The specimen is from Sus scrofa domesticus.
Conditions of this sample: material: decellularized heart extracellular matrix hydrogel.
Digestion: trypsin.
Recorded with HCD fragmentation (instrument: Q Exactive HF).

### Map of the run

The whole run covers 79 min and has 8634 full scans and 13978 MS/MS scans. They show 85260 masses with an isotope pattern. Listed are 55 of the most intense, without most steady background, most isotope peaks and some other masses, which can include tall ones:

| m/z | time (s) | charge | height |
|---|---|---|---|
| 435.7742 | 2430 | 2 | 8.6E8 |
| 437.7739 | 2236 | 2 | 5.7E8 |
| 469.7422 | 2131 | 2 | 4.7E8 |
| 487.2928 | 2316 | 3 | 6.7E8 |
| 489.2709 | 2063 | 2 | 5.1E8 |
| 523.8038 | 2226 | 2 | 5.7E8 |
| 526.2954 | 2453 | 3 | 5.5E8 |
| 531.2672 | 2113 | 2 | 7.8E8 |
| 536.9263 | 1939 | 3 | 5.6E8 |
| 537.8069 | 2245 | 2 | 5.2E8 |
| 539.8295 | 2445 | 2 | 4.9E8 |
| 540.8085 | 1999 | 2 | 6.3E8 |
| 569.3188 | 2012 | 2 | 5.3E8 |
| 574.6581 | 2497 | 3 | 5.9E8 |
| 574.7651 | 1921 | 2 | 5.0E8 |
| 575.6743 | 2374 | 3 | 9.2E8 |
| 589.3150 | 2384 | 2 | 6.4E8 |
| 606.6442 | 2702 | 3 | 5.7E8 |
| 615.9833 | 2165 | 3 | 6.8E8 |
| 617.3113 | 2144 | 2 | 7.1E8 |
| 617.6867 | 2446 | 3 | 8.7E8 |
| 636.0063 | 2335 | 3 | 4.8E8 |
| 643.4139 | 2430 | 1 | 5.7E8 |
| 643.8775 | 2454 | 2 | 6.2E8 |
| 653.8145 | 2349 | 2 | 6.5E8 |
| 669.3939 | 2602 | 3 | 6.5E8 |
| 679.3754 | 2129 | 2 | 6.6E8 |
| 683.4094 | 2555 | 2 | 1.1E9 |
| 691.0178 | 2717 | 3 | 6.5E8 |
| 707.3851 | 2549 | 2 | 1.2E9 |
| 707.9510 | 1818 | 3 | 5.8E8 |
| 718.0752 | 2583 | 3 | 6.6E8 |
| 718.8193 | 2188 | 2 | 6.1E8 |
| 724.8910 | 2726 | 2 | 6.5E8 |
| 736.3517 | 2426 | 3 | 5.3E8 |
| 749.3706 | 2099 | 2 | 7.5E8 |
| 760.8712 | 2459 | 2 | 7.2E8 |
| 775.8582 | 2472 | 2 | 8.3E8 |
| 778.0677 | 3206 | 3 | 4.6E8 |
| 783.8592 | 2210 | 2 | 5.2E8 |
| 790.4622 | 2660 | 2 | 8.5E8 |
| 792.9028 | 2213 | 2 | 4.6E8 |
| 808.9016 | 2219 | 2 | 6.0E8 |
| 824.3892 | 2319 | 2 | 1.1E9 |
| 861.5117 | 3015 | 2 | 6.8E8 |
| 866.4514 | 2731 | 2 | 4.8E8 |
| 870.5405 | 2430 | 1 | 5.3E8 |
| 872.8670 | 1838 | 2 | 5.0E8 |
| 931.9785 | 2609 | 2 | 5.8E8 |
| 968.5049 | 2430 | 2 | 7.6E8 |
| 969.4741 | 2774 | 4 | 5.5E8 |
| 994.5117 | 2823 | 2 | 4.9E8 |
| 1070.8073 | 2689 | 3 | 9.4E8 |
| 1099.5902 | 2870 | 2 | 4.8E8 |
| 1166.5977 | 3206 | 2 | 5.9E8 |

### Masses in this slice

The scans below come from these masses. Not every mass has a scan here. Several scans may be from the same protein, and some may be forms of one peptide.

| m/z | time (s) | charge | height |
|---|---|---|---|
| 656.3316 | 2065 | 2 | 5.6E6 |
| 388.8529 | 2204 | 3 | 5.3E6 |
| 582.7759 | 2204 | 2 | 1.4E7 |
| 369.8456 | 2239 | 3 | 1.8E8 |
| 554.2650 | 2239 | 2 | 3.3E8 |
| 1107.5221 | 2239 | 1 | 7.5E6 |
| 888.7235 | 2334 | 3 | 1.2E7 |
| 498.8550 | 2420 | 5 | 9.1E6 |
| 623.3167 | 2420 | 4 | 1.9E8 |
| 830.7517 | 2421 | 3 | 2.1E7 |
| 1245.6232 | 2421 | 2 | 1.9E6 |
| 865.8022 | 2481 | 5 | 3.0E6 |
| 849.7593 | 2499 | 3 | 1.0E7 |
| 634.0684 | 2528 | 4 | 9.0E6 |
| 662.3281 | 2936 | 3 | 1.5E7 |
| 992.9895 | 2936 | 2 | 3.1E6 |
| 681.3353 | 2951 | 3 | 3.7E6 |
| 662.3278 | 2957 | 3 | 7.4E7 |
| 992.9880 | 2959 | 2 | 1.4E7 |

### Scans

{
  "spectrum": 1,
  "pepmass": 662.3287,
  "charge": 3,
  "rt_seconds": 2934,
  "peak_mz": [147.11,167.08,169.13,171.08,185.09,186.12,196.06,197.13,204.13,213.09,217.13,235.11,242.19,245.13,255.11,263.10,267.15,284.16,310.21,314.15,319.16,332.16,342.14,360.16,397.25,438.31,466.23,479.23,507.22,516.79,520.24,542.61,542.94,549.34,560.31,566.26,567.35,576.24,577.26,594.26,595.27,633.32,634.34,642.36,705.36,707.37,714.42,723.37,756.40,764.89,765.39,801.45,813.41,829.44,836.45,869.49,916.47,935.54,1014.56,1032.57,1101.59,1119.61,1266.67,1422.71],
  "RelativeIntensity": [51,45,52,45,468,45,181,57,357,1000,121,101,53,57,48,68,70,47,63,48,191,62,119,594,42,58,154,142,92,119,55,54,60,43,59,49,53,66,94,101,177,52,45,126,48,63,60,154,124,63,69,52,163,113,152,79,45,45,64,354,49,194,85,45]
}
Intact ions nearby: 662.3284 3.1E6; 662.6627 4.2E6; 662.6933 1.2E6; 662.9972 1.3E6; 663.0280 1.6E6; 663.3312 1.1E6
Matched peaks: y(1)+ +K 147.11, y(2)+ +G 204.13, y(3)+ +D 319.16, y(4)+ +F 466.23, y(5)+ +E 595.27, y(6)+ +K 723.37, y(7)+ +L 836.45, y(9)+ +PV 1032.57, y(9)++ 516.79, y(10)+ +S 1119.61, y(10)++ 560.31, y(11)+ +F 1266.67, y(12)++ +F 707.37, y(13)++ +D 764.89, y(14)++ +P 813.41, y(14)+++ 542.61, b(2)+ +DP 213.09, b(3)+ +F 360.16, y(2)-H2O+ 186.12, y(5)-H2O+ 577.26, y(6)-H2O+ 705.36, y(9)-H2O+ 1014.56, y(10)-H2O+ 1101.59, b(3)-H2O+ 342.14, a(2)+ 185.09, a(3)+ 332.16, internal PV-CO 169.13, internal PV 197.13, internal PF-CO 217.13, internal FS 235.11, internal LK 242.19, internal PF 245.13, internal DF 263.10, internal SPV 284.16, internal PVL 310.21, internal SPVL 397.25, internal PVLK 438.31, internal FFSP 479.23, internal FPDF 507.22, internal KEFD 520.24, internal PVLKE 567.35, internal PDFFS 594.26, internal PVLKEF 714.42, y(14)+++ 13C 542.94, y(13)++ 13C 765.39
Proposed peptide: DPFPDFFSPVLKEFDGK (confident, 99%)
Protein: Fibrinogen alpha chain (A0A8D1JIP8)

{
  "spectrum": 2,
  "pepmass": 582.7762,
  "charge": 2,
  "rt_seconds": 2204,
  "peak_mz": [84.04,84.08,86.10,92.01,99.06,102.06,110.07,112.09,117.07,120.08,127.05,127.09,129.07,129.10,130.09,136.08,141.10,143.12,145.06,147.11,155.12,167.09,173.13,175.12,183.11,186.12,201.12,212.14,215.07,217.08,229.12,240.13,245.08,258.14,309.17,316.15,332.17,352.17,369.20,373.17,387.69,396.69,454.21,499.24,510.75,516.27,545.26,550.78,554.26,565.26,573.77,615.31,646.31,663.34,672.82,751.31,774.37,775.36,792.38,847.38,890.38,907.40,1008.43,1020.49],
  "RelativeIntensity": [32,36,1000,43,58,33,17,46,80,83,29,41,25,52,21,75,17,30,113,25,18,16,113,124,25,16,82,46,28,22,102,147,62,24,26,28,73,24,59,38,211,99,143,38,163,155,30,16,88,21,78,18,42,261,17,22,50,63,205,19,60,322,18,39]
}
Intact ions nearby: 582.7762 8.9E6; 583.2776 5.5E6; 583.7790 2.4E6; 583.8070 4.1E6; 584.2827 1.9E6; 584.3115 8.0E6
Matched peaks: y(1)+ +R 175.12, y(2)+ +H(cam) 369.20, y(3)+ +F 516.27, y(4)+ +F 663.34, y(4)++ 332.17, y(5)+ +E 792.38, y(5)++ 396.69, y(6)+ +D 907.40, y(6)++ 454.21, y(7)+ +L 1020.49, y(7)++ 510.75, y(8)++ +S 554.26, b(2)+ +GS 145.06, b(3)+ +L 258.14, b(4)+ +D 373.17, y(2)-NH3+ 352.17, y(3)-NH3+ 499.24, y(4)-NH3+ 646.31, y(5)-H2O+ 774.37, y(5)-NH3+ 775.36, y(5)-H2O++ 387.69, y(6)-NH3+ 890.38, y(8)-H2O++ 545.26, b(2)-H2O+ 127.05, b(3)-H2O+ 240.13, a(2)+ 117.07, precursor-H2O++ 573.77, internal SL-CO 173.13, internal SL-H2O 183.11, internal SL 201.12, internal DE-CO 217.08, internal LD 229.12, internal DE 245.08, internal SLD 316.15, immonium E-H2O 84.04, immonium L/I 86.10, immonium E 102.06, immonium H 110.07, immonium R-NH3 112.09, immonium F 120.08
Proposed peptide: GSLDEFFH(cam)R (probable, 90%)
Protein: Fibrinogen alpha chain (A0A8D1JIP8)

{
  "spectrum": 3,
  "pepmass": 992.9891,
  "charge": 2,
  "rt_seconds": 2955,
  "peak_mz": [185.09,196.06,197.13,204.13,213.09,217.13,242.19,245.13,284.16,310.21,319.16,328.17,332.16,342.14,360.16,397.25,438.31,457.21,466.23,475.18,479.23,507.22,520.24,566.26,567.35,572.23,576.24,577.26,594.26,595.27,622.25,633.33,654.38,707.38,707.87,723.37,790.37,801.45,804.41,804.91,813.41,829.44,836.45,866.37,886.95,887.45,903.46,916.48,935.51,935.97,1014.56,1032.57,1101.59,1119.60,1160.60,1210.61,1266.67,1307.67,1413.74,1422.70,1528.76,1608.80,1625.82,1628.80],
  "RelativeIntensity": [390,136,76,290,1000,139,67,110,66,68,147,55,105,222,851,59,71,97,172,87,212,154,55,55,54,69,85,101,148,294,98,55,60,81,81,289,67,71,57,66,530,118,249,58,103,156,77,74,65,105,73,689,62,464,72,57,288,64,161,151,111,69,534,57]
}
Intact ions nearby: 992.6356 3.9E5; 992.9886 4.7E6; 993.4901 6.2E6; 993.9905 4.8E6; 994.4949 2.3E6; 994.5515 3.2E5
Same neutral mass as scan 1, in a different charge state and at about the same time. The peaks in common include scan 1's y(5)+, y(6)+, y(7)+, y(9)+, y(10)+, y(11)+, y(12)++ and y(14)++.
Matched peaks: y(2)+ +GK 204.13, y(3)+ +D 319.16, y(4)+ +F 466.23, y(5)+ +E 595.27, y(6)+ +K 723.37, y(7)+ +L 836.45, y(8)+ +V 935.51, y(9)+ +P 1032.57, y(10)+ +S 1119.60, y(11)+ +F 1266.67, y(12)+ +F 1413.74, y(12)++ 707.38, y(13)+ +D 1528.76, y(14)+ +P 1625.82, y(14)++ 813.41, y(15)++ +F 886.95, b(2)+ +DP 213.09, b(3)+ +F 360.16, b(4)+ +P 457.21, b(5)+ +D 572.23, b(7)+ +FF 866.37, y(5)-H2O+ 577.26, y(9)-H2O+ 1014.56, y(10)-H2O+ 1101.59, y(14)-NH3+ 1608.80, y(14)-H2O++ 804.41, b(3)-H2O+ 342.14, a(2)+ 185.09, a(3)+ 332.16, internal PV 197.13, internal PF-CO 217.13, internal LK 242.19, internal PF 245.13, internal SPV 284.16, internal PVL 310.21, internal SPVL 397.25, internal PVLK 438.31, internal FFSP 479.23, internal FPDF 507.22, internal KEFD 520.24, internal PVLKE 567.35, internal PDFFS 594.26, y(12)++ 13C 707.87, y(14)-H2O++ 13C 804.91, y(15)++ 13C 887.45
Proposed peptide: DPFPDFFSPVLKEFDGK (confident, 99%)
Protein: Fibrinogen alpha chain (A0A8D1JIP8)

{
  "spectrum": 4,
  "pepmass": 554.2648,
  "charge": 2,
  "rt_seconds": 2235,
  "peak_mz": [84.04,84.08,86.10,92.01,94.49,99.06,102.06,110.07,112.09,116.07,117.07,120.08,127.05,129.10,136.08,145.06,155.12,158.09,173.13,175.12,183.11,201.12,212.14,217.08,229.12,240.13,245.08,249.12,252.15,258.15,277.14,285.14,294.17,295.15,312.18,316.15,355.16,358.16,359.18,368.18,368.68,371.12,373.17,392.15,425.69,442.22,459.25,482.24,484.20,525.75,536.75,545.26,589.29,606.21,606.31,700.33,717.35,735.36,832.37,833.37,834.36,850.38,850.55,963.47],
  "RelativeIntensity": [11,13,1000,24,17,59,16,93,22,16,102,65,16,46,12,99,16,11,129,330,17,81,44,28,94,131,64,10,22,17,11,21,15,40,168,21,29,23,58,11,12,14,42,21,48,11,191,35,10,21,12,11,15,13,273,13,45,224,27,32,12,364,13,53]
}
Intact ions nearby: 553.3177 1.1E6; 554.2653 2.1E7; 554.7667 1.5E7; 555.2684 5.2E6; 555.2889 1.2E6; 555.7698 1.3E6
Relative to scan 2, this peptide measures about 57.02 Da lighter. The peaks in common include that scan's b(2)+, b(3)+, b(4)+ and y(1)+. Shifted by that mass, divided by the ion's charge: that scan's y(2)+ to 312.18, y(3)+ to 459.25, y(4)+ to 606.31, y(5)+ to 735.36, y(5)++ to 368.18.
Matched peaks: y(1)+ +R 175.12, y(2)+ +H 312.18, y(3)+ +F 459.25, y(4)+ +F 606.31, y(5)+ +E 735.36, y(5)++ 368.18, y(6)+ +D 850.38, y(6)++ 425.69, y(7)+ +L 963.47, y(7)++ 482.24, y(8)++ +S 525.75, b(2)+ +GS 145.06, b(3)+ +L 258.15, b(4)+ +D 373.17, y(1)-NH3+ 158.09, y(2)-H2O+ 294.17, y(2)-NH3+ 295.15, y(3)-NH3+ 442.22, y(4)-NH3+ 589.29, y(5)-H2O+ 717.35, y(5)-H2O++ 359.18, y(6)-H2O+ 832.37, b(2)-H2O+ 127.05, b(3)-H2O+ 240.13, b(4)-H2O+ 355.16, b(5)-H2O+ 484.20, a(2)+ 117.07, precursor-H2O++ 545.26, internal SL-CO 173.13, internal SL-H2O 183.11, internal SL 201.12, internal DE-CO 217.08, internal LD 229.12, internal DE 245.08, internal FH 285.14, internal SLD 316.15, internal LDE 358.16, internal DEF 392.15, immonium E-H2O 84.04, immonium L/I 86.10, immonium E 102.06, immonium H 110.07, immonium R-NH3 112.09, immonium F 120.08
Proposed peptide: GSLDEFFHR (confident, 99%)
Protein: Fibrinogen alpha chain (A0A8D1JIP8)

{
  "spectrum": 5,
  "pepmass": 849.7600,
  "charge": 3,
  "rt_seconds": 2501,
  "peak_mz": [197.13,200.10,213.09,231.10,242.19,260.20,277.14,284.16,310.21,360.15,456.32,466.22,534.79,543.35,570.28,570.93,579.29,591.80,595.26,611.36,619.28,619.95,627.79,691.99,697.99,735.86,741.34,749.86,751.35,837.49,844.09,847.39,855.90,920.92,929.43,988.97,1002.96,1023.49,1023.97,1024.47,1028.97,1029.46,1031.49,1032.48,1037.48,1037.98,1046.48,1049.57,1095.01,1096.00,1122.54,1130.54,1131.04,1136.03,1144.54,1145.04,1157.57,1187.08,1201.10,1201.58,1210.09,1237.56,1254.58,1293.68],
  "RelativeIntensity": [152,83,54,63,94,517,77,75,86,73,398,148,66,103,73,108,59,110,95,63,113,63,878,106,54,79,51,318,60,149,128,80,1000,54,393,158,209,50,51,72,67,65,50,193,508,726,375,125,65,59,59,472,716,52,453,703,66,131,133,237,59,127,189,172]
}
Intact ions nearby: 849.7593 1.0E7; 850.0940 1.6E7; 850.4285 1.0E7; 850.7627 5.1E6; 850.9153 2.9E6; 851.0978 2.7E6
Matched peaks: y(2)+ +LK 260.20, y(4)+ +PV 456.32, y(5)+ +S 543.35, y(7)+ +FF 837.49, y(9)+ +PD 1049.57, y(11)+ +PF 1293.68, b(3)+ +H(cam)RD 466.22, b(4)+ +E 595.26, b(9)++ 570.28, b(10)+ +D 1254.58, b(10)++ 627.79, b(12)++ +PF 749.86, b(14)++ +PD 855.90, b(15)++ +F 929.43, b(16)++ +F 1002.96, b(17)++ +S 1046.48, b(18)++ +P 1095.01, b(19)++ +V 1144.54, y(2)-H2O+ 242.19, b(10)-NH3+ 1237.56, b(10)-NH3++ 619.28, b(12)-NH3++ 741.34, b(15)-NH3++ 920.92, b(17)-H2O++ 1037.48, b(19)-NH3++ 1136.03, precursor-NH3+++ 844.09, internal PV 197.13, internal DP 213.09, internal ET 231.10, internal SPV 284.16, internal PVL 310.21, internal DPF 360.15, internal PFPDFF 751.35, b(17)-H2O++ 13C 1037.98, b(19)++ 13C 1145.04
Proposed peptide: H(cam)RDETSLSRDPFPDFFSPVLK (possible, 60%) / HRD(cam)ETSLSRDPFPDFFSPVLK (unlikely, 10%)
The doubt is over which residue is modified.
Protein: Fibrinogen alpha chain (A0A8D1JIP8), if the peptide is right

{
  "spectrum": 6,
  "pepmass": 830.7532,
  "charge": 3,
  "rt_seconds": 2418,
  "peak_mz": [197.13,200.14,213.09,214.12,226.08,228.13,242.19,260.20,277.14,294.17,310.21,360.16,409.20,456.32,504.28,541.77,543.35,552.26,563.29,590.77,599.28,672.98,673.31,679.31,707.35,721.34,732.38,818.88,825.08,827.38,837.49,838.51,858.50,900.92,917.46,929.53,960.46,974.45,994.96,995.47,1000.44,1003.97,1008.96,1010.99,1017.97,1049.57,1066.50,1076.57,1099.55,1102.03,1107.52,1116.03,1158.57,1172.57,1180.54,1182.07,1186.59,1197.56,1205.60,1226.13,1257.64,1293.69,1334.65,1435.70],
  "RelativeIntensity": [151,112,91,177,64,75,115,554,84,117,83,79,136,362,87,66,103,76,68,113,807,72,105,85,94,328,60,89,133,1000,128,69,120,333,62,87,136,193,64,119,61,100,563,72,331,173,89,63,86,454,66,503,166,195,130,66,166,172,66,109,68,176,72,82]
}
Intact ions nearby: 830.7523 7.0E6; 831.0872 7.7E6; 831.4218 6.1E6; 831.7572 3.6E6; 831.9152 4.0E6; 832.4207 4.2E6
Matched peaks: y(2)+ +LK 260.20, y(4)+ +PV 456.32, y(5)+ +S 543.35, y(7)+ +FF 837.49, y(9)+ +PD 1049.57, y(11)+ +PF 1293.69, b(2)+ +HR 294.17, b(3)+ +D 409.20, b(9)++ 541.77, b(10)+ +D 1197.56, b(10)++ 599.28, b(12)++ +PF 721.34, b(14)++ +PD 827.38, b(15)++ +F 900.92, b(16)++ +F 974.45, b(17)++ +S 1017.97, b(18)++ +P 1066.50, b(19)++ +V 1116.03, b(20)++ +L 1172.57, y(2)-H2O+ 242.19, b(2)-NH3+ 277.14, b(10)-NH3+ 1180.54, b(10)-NH3++ 590.77, b(14)-NH3++ 818.88, b(17)-H2O++ 1008.96, b(19)-NH3++ 1107.52, precursor-NH3+++ 825.08, internal PV 197.13, internal DP 213.09, internal PVL 310.21, internal DPF 360.16
Proposed peptide: HRDETSLSRDPFPDFFSPVLK (confident, 99%)
Protein: Fibrinogen alpha chain (A0A8D1JIP8)

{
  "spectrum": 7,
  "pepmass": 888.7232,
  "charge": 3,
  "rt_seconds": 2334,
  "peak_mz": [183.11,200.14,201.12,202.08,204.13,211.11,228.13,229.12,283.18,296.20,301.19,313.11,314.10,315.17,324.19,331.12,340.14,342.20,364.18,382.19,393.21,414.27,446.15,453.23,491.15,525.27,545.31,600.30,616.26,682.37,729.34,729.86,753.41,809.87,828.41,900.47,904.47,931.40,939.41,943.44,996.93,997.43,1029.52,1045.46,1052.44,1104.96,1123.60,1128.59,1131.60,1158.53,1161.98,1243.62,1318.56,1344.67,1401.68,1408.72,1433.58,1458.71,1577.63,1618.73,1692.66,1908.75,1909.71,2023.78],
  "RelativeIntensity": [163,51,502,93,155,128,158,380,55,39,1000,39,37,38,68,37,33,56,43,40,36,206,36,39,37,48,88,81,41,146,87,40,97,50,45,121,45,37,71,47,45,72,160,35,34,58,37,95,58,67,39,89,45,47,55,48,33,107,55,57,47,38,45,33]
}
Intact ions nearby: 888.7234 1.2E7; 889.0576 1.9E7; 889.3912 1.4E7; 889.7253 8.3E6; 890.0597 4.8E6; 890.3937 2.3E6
Matched peaks: y(2)+ +GK 204.13, y(3)+ +P 301.19, y(4)+ +L 414.27, y(5)+ +M 545.31, y(6)+ +H 682.37, y(7)+ +A 753.41, y(8)+ +F 900.47, y(9)+ +E 1029.52, y(10)+ +V 1128.59, y(11)+ +D 1243.62, y(12)+ +T 1344.67, y(13)+ +G 1401.68, y(14)+ +G 1458.71, y(14)++ 729.86, y(15)+ +C(cam) 1618.73, y(15)++ 809.87, y(18)++ +GSD 939.41, y(19)++ +D 996.93, y(21)++ +SE 1104.96, y(22)++ +N 1161.98, b(2)+ +EV 229.12, b(3)+ +I 342.20, b(9)+ 931.40, y(3)-H2O+ 283.18, y(20)-H2O++ 1052.44, b(2)-H2O+ 211.11, b(3)-H2O+ 324.19, b(5)-H2O+ 525.27, a(2)+ 201.12, internal IN-CO 200.14, internal NS 202.08, internal IN 228.13, internal NSE-H2O 313.11, internal INS 315.17, internal NSE 331.12, internal AHM 340.14, internal HML 382.19, internal NSED 446.15, internal AHML 453.23, y(19)++ 13C 997.43
Proposed peptide: EVINSEDGSDC(cam)GGTDVEFAHMLPGK (confident, 99%)
Protein: Fibrinogen alpha chain (A0A8D1JIP8)

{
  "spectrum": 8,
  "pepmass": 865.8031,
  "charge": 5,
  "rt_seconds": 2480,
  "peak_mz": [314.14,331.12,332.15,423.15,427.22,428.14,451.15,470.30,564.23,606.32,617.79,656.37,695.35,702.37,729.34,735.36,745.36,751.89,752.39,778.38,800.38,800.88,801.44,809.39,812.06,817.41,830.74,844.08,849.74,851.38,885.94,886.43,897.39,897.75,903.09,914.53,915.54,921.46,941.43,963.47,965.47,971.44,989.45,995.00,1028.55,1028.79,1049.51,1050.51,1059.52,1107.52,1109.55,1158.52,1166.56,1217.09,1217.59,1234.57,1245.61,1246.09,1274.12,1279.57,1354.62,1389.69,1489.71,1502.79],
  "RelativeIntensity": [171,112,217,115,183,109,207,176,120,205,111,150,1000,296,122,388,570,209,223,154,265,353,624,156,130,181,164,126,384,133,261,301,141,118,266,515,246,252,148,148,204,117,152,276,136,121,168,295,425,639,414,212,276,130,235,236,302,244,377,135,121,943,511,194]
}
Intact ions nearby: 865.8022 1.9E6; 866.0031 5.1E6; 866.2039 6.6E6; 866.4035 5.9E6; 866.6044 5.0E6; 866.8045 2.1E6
Against scan 4, the neutral mass is about 3217.46 Da heavier. Shared peaks include scan 4's y(4)+, y(5)+ and y(7)+.
Matched peaks: y(4)+ 606.32, y(5)+ +E 735.36, y(7)+ +LD 963.47, y(8)+ +S 1050.51, y(9)+ +G 1107.52, y(12)+ +PGK 1389.69, y(12)++ 695.35, y(13)+ +L 1502.79, y(13)++ 751.89, y(14)++ +M 817.41, y(15)++ +H 885.94, y(16)++ +A 921.46, y(17)++ +F 995.00, y(18)++ +E 1059.52, y(20)++ +DV 1166.56, y(21)++ +T 1217.09, y(22)++ +G 1245.61, y(22)+++ 830.74, y(23)++ +G 1274.12, y(23)+++ 849.74, y(24)+++ +C(cam) 903.09, y(25)+++ +D 941.43, y(27)+++ +GS 989.45, b(3)+ +TET 332.15, b(6)+ +IKE 702.37, b(7)+ +V 801.44, b(8)+ +I 914.53, b(9)+ +N 1028.55, b(3)-H2O+ 314.14, b(4)-H2O+ 427.22, b(15)-H2O++ 800.88, internal NSE 331.12, internal IKEV 470.30, y(13)++ 13C 752.39, y(21)++ 13C 1217.59
Proposed peptide: TETIKEVINSEDGSDC(cam)GGTDVEFAHMLPGKGSLDEFFHR (confident, 99%)
Protein: Fibrinogen alpha chain (A0A8D1JIP8)

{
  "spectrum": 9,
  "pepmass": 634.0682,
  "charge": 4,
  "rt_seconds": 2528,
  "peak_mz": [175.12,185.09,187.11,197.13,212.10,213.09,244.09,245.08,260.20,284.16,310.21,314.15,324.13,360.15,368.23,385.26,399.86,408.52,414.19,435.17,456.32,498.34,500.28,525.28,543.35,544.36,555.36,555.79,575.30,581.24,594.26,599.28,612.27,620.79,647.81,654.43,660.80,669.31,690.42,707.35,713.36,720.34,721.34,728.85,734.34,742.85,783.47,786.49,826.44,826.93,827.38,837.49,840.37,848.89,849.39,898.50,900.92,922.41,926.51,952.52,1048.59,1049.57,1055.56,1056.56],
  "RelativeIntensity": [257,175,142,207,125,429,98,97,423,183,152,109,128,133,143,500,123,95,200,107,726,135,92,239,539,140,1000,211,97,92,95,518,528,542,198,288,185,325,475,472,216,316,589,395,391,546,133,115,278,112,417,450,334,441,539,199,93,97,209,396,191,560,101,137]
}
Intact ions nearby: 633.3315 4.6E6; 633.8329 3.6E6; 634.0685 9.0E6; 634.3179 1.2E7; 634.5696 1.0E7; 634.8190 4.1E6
Matched peaks: y(2)+ +LK 260.20, y(4)+ +PV 456.32, y(5)+ +S 543.35, y(6)+ +F 690.42, y(7)+ +F 837.49, y(8)+ +D 952.52, y(9)+ +P 1049.57, b(4)+ 581.24, b(10)++ 620.79, b(10)+++ 414.19, b(11)++ +P 669.31, b(12)++ +F 742.85, b(14)++ +PD 848.89, b(3)-NH3+ 435.17, b(10)-NH3++ 612.27, b(11)-NH3++ 660.80, b(12)-NH3++ 734.34, b(14)-NH3++ 840.37, internal SP 185.09, internal PV 197.13, internal DP 213.09, internal DE 245.08, internal SPV 284.16, internal PVL 310.21, internal DPF 360.15, internal PDFFS 594.26, b(14)++ 13C 849.39
Proposed peptide: (carb)-HRDETSLSRDPFPDFFSPVLK (possible, 50%)
Protein: Fibrinogen alpha chain (A0A8D1JIP8), if the peptide is right

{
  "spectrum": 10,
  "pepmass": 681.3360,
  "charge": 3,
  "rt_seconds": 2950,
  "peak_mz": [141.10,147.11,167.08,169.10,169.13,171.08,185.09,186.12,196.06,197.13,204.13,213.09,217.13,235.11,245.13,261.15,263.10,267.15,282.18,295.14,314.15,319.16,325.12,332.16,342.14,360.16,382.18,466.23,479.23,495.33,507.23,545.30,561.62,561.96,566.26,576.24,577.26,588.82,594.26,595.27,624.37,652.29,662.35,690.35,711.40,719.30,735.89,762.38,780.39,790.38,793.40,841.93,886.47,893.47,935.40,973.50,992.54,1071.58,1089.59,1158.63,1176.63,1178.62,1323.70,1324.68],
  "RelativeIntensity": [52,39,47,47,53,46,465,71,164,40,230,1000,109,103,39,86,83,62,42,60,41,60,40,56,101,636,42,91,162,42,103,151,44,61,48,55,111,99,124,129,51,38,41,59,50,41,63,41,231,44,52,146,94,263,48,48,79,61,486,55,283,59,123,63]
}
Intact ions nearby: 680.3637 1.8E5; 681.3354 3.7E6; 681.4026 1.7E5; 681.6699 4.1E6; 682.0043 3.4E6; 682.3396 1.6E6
Compared with scan 1, this peptide measures about 57.02 Da heavier. Shared peaks include that scan's b(2)+, b(3)+, y(1)+, y(2)+, y(3)+, y(4)+ and y(5)+. Shifted by that mass, divided by the ion's charge: that scan's y(6)+ to 780.39, y(7)+ to 893.47, y(9)+ to 1089.59, y(9)++ to 545.30, y(10)+ to 1176.63.
Matched peaks: y(1)+ +K 147.11, y(2)+ +G 204.13, y(3)+ +D 319.16, y(4)+ +F 466.23, y(5)+ +E 595.27, y(6)+ +K(cam) 780.39, y(7)+ +L 893.47, y(8)+ +V 992.54, y(9)+ +P 1089.59, y(9)++ 545.30, y(10)+ +S 1176.63, y(10)++ 588.82, y(11)+ +F 1323.70, y(11)++ 662.35, y(12)++ +F 735.89, y(13)++ +D 793.40, y(14)++ +P 841.93, y(14)+++ 561.62, b(2)+ +DP 213.09, b(3)+ +F 360.16, b(6)+ +PDF 719.30, y(2)-H2O+ 186.12, y(5)-H2O+ 577.26, y(6)-H2O+ 762.38, y(6)-NH3++ 382.18, y(9)-H2O+ 1071.58, y(10)-H2O+ 1158.63, b(3)-H2O+ 342.14, b(8)-H2O+ 935.40, a(2)+ 185.09, a(3)+ 332.16, internal PV-CO 169.13, internal PV 197.13, internal PF-CO 217.13, internal FS 235.11, internal PF 245.13, internal DF 263.10, internal FF-CO 267.15, internal FF 295.14, internal FFSP 479.23, internal PVLK(cam) 495.33, internal FPDF 507.23, internal PDFFS 594.26, internal PVLK(cam)E 624.37, y(14)+++ 13C 561.96
Proposed peptide: DPFPDFFSPVLK(cam)EFDGK (likely, 75%)
Protein: Fibrinogen alpha chain (A0A8D1JIP8), if the peptide is right

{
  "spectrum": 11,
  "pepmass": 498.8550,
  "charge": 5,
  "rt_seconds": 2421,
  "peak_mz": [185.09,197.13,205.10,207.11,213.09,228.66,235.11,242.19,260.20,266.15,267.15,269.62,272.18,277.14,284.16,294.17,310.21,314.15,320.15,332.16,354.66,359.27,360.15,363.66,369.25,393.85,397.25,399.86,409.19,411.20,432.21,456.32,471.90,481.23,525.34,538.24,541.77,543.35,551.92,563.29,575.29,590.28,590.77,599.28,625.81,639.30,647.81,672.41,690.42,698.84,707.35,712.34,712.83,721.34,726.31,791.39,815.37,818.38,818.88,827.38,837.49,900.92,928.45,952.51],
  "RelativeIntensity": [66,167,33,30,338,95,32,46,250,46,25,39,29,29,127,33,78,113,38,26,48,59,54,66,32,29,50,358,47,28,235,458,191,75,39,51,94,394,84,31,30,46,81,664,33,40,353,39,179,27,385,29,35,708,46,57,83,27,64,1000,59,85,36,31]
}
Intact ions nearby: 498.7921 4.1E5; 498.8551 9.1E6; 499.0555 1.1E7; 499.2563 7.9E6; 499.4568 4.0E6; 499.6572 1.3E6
The same neutral mass as scan 6, at another charge and at about the same time. The peaks in common include that scan's b(10)++, b(12)++, b(14)++, b(15)++, y(2)+, y(4)+, y(5)+ and y(7)+.
Matched peaks: y(2)+ +LK 260.20, y(3)+ +V 359.27, y(4)+ +P 456.32, y(4)++ 228.66, y(5)+ +S 543.35, y(5)++ 272.18, y(6)+ +F 690.42, y(7)+ +F 837.49, y(8)+ +D 952.51, b(2)+ +HR 294.17, b(3)+ +D 409.19, b(3)++ 205.10, b(4)+ +E 538.24, b(4)++ 269.62, b(5)++ +T 320.15, b(6)+ +S 726.31, b(6)++ 363.66, b(9)++ +LSR 541.77, b(10)++ +D 599.28, b(10)+++ 399.86, b(11)++ +P 647.81, b(11)+++ 432.21, b(12)++ +F 721.34, b(12)+++ 481.23, b(14)++ +PD 827.38, b(14)+++ 551.92, b(15)++ +F 900.92, y(2)-H2O+ 242.19, y(5)-H2O+ 525.34, y(6)-H2O+ 672.41, b(2)-NH3+ 277.14, b(6)-H2O++ 354.66, b(7)-H2O++ 411.20, b(10)-H2O++ 590.28, b(10)-NH3++ 590.77, b(12)-H2O++ 712.34, b(12)-NH3++ 712.83, b(14)-H2O++ 818.38, b(14)-NH3++ 818.88, internal SP 185.09, internal PV 197.13, internal FS-CO 207.11, internal DP 213.09, internal FS 235.11, internal SPV-H2O 266.15, internal SPV 284.16, internal PVL 310.21, internal FSP-H2O 314.15, internal FSP 332.16, internal DPF 360.15, internal SPVL 397.25
Proposed peptide: HRDETSLSRDPFPDFFSPVLK (confident, 99%)
Protein: Fibrinogen alpha chain (A0A8D1JIP8)

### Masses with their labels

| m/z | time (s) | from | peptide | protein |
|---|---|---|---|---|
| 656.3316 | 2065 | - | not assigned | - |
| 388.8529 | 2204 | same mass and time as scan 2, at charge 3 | GSLDEFFH(cam)R | Fibrinogen alpha chain (A0A8D1JIP8) |
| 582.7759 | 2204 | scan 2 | GSLDEFFH(cam)R | Fibrinogen alpha chain (A0A8D1JIP8) |
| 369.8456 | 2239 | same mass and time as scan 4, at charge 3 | GSLDEFFHR | Fibrinogen alpha chain (A0A8D1JIP8) |
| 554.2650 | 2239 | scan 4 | GSLDEFFHR | Fibrinogen alpha chain (A0A8D1JIP8) |
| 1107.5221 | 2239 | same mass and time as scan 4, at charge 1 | GSLDEFFHR | Fibrinogen alpha chain (A0A8D1JIP8) |
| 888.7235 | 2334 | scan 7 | EVINSEDGSDC(cam)GGTDVEFAHMLPGK | Fibrinogen alpha chain (A0A8D1JIP8) |
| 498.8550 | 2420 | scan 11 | HRDETSLSRDPFPDFFSPVLK | Fibrinogen alpha chain (A0A8D1JIP8) |
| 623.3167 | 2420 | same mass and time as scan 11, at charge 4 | HRDETSLSRDPFPDFFSPVLK | Fibrinogen alpha chain (A0A8D1JIP8) |
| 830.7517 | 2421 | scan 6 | HRDETSLSRDPFPDFFSPVLK | Fibrinogen alpha chain (A0A8D1JIP8) |
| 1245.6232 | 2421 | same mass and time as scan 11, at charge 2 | HRDETSLSRDPFPDFFSPVLK | Fibrinogen alpha chain (A0A8D1JIP8) |
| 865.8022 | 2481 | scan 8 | TETIKEVINSEDGSDC(cam)GGTDVEFAHMLPGKGSLDEFFHR | Fibrinogen alpha chain (A0A8D1JIP8) |
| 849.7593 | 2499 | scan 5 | H(cam)RDETSLSRDPFPDFFSPVLK (uncertain) | Fibrinogen alpha chain (A0A8D1JIP8), if the peptide is right |
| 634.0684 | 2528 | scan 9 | (carb)-HRDETSLSRDPFPDFFSPVLK (only a guess) | Fibrinogen alpha chain (A0A8D1JIP8), if the peptide is right |
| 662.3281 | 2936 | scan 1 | DPFPDFFSPVLKEFDGK | Fibrinogen alpha chain (A0A8D1JIP8) |
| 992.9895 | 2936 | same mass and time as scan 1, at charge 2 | DPFPDFFSPVLKEFDGK | Fibrinogen alpha chain (A0A8D1JIP8) |
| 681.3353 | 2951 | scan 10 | DPFPDFFSPVLK(cam)EFDGK (uncertain) | Fibrinogen alpha chain (A0A8D1JIP8), if the peptide is right |
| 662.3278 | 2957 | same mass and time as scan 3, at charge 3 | DPFPDFFSPVLKEFDGK | Fibrinogen alpha chain (A0A8D1JIP8) |
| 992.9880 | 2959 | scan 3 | DPFPDFFSPVLKEFDGK | Fibrinogen alpha chain (A0A8D1JIP8) |

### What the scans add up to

- Scans 1, 2, 3, 4, 6, 7, 8 and 11: 5 peptides of Fibrinogen alpha chain (A0A8D1JIP8). These scans cover residues 541-605 of its 923 residues. Scans 5, 9 and 10 may belong here too.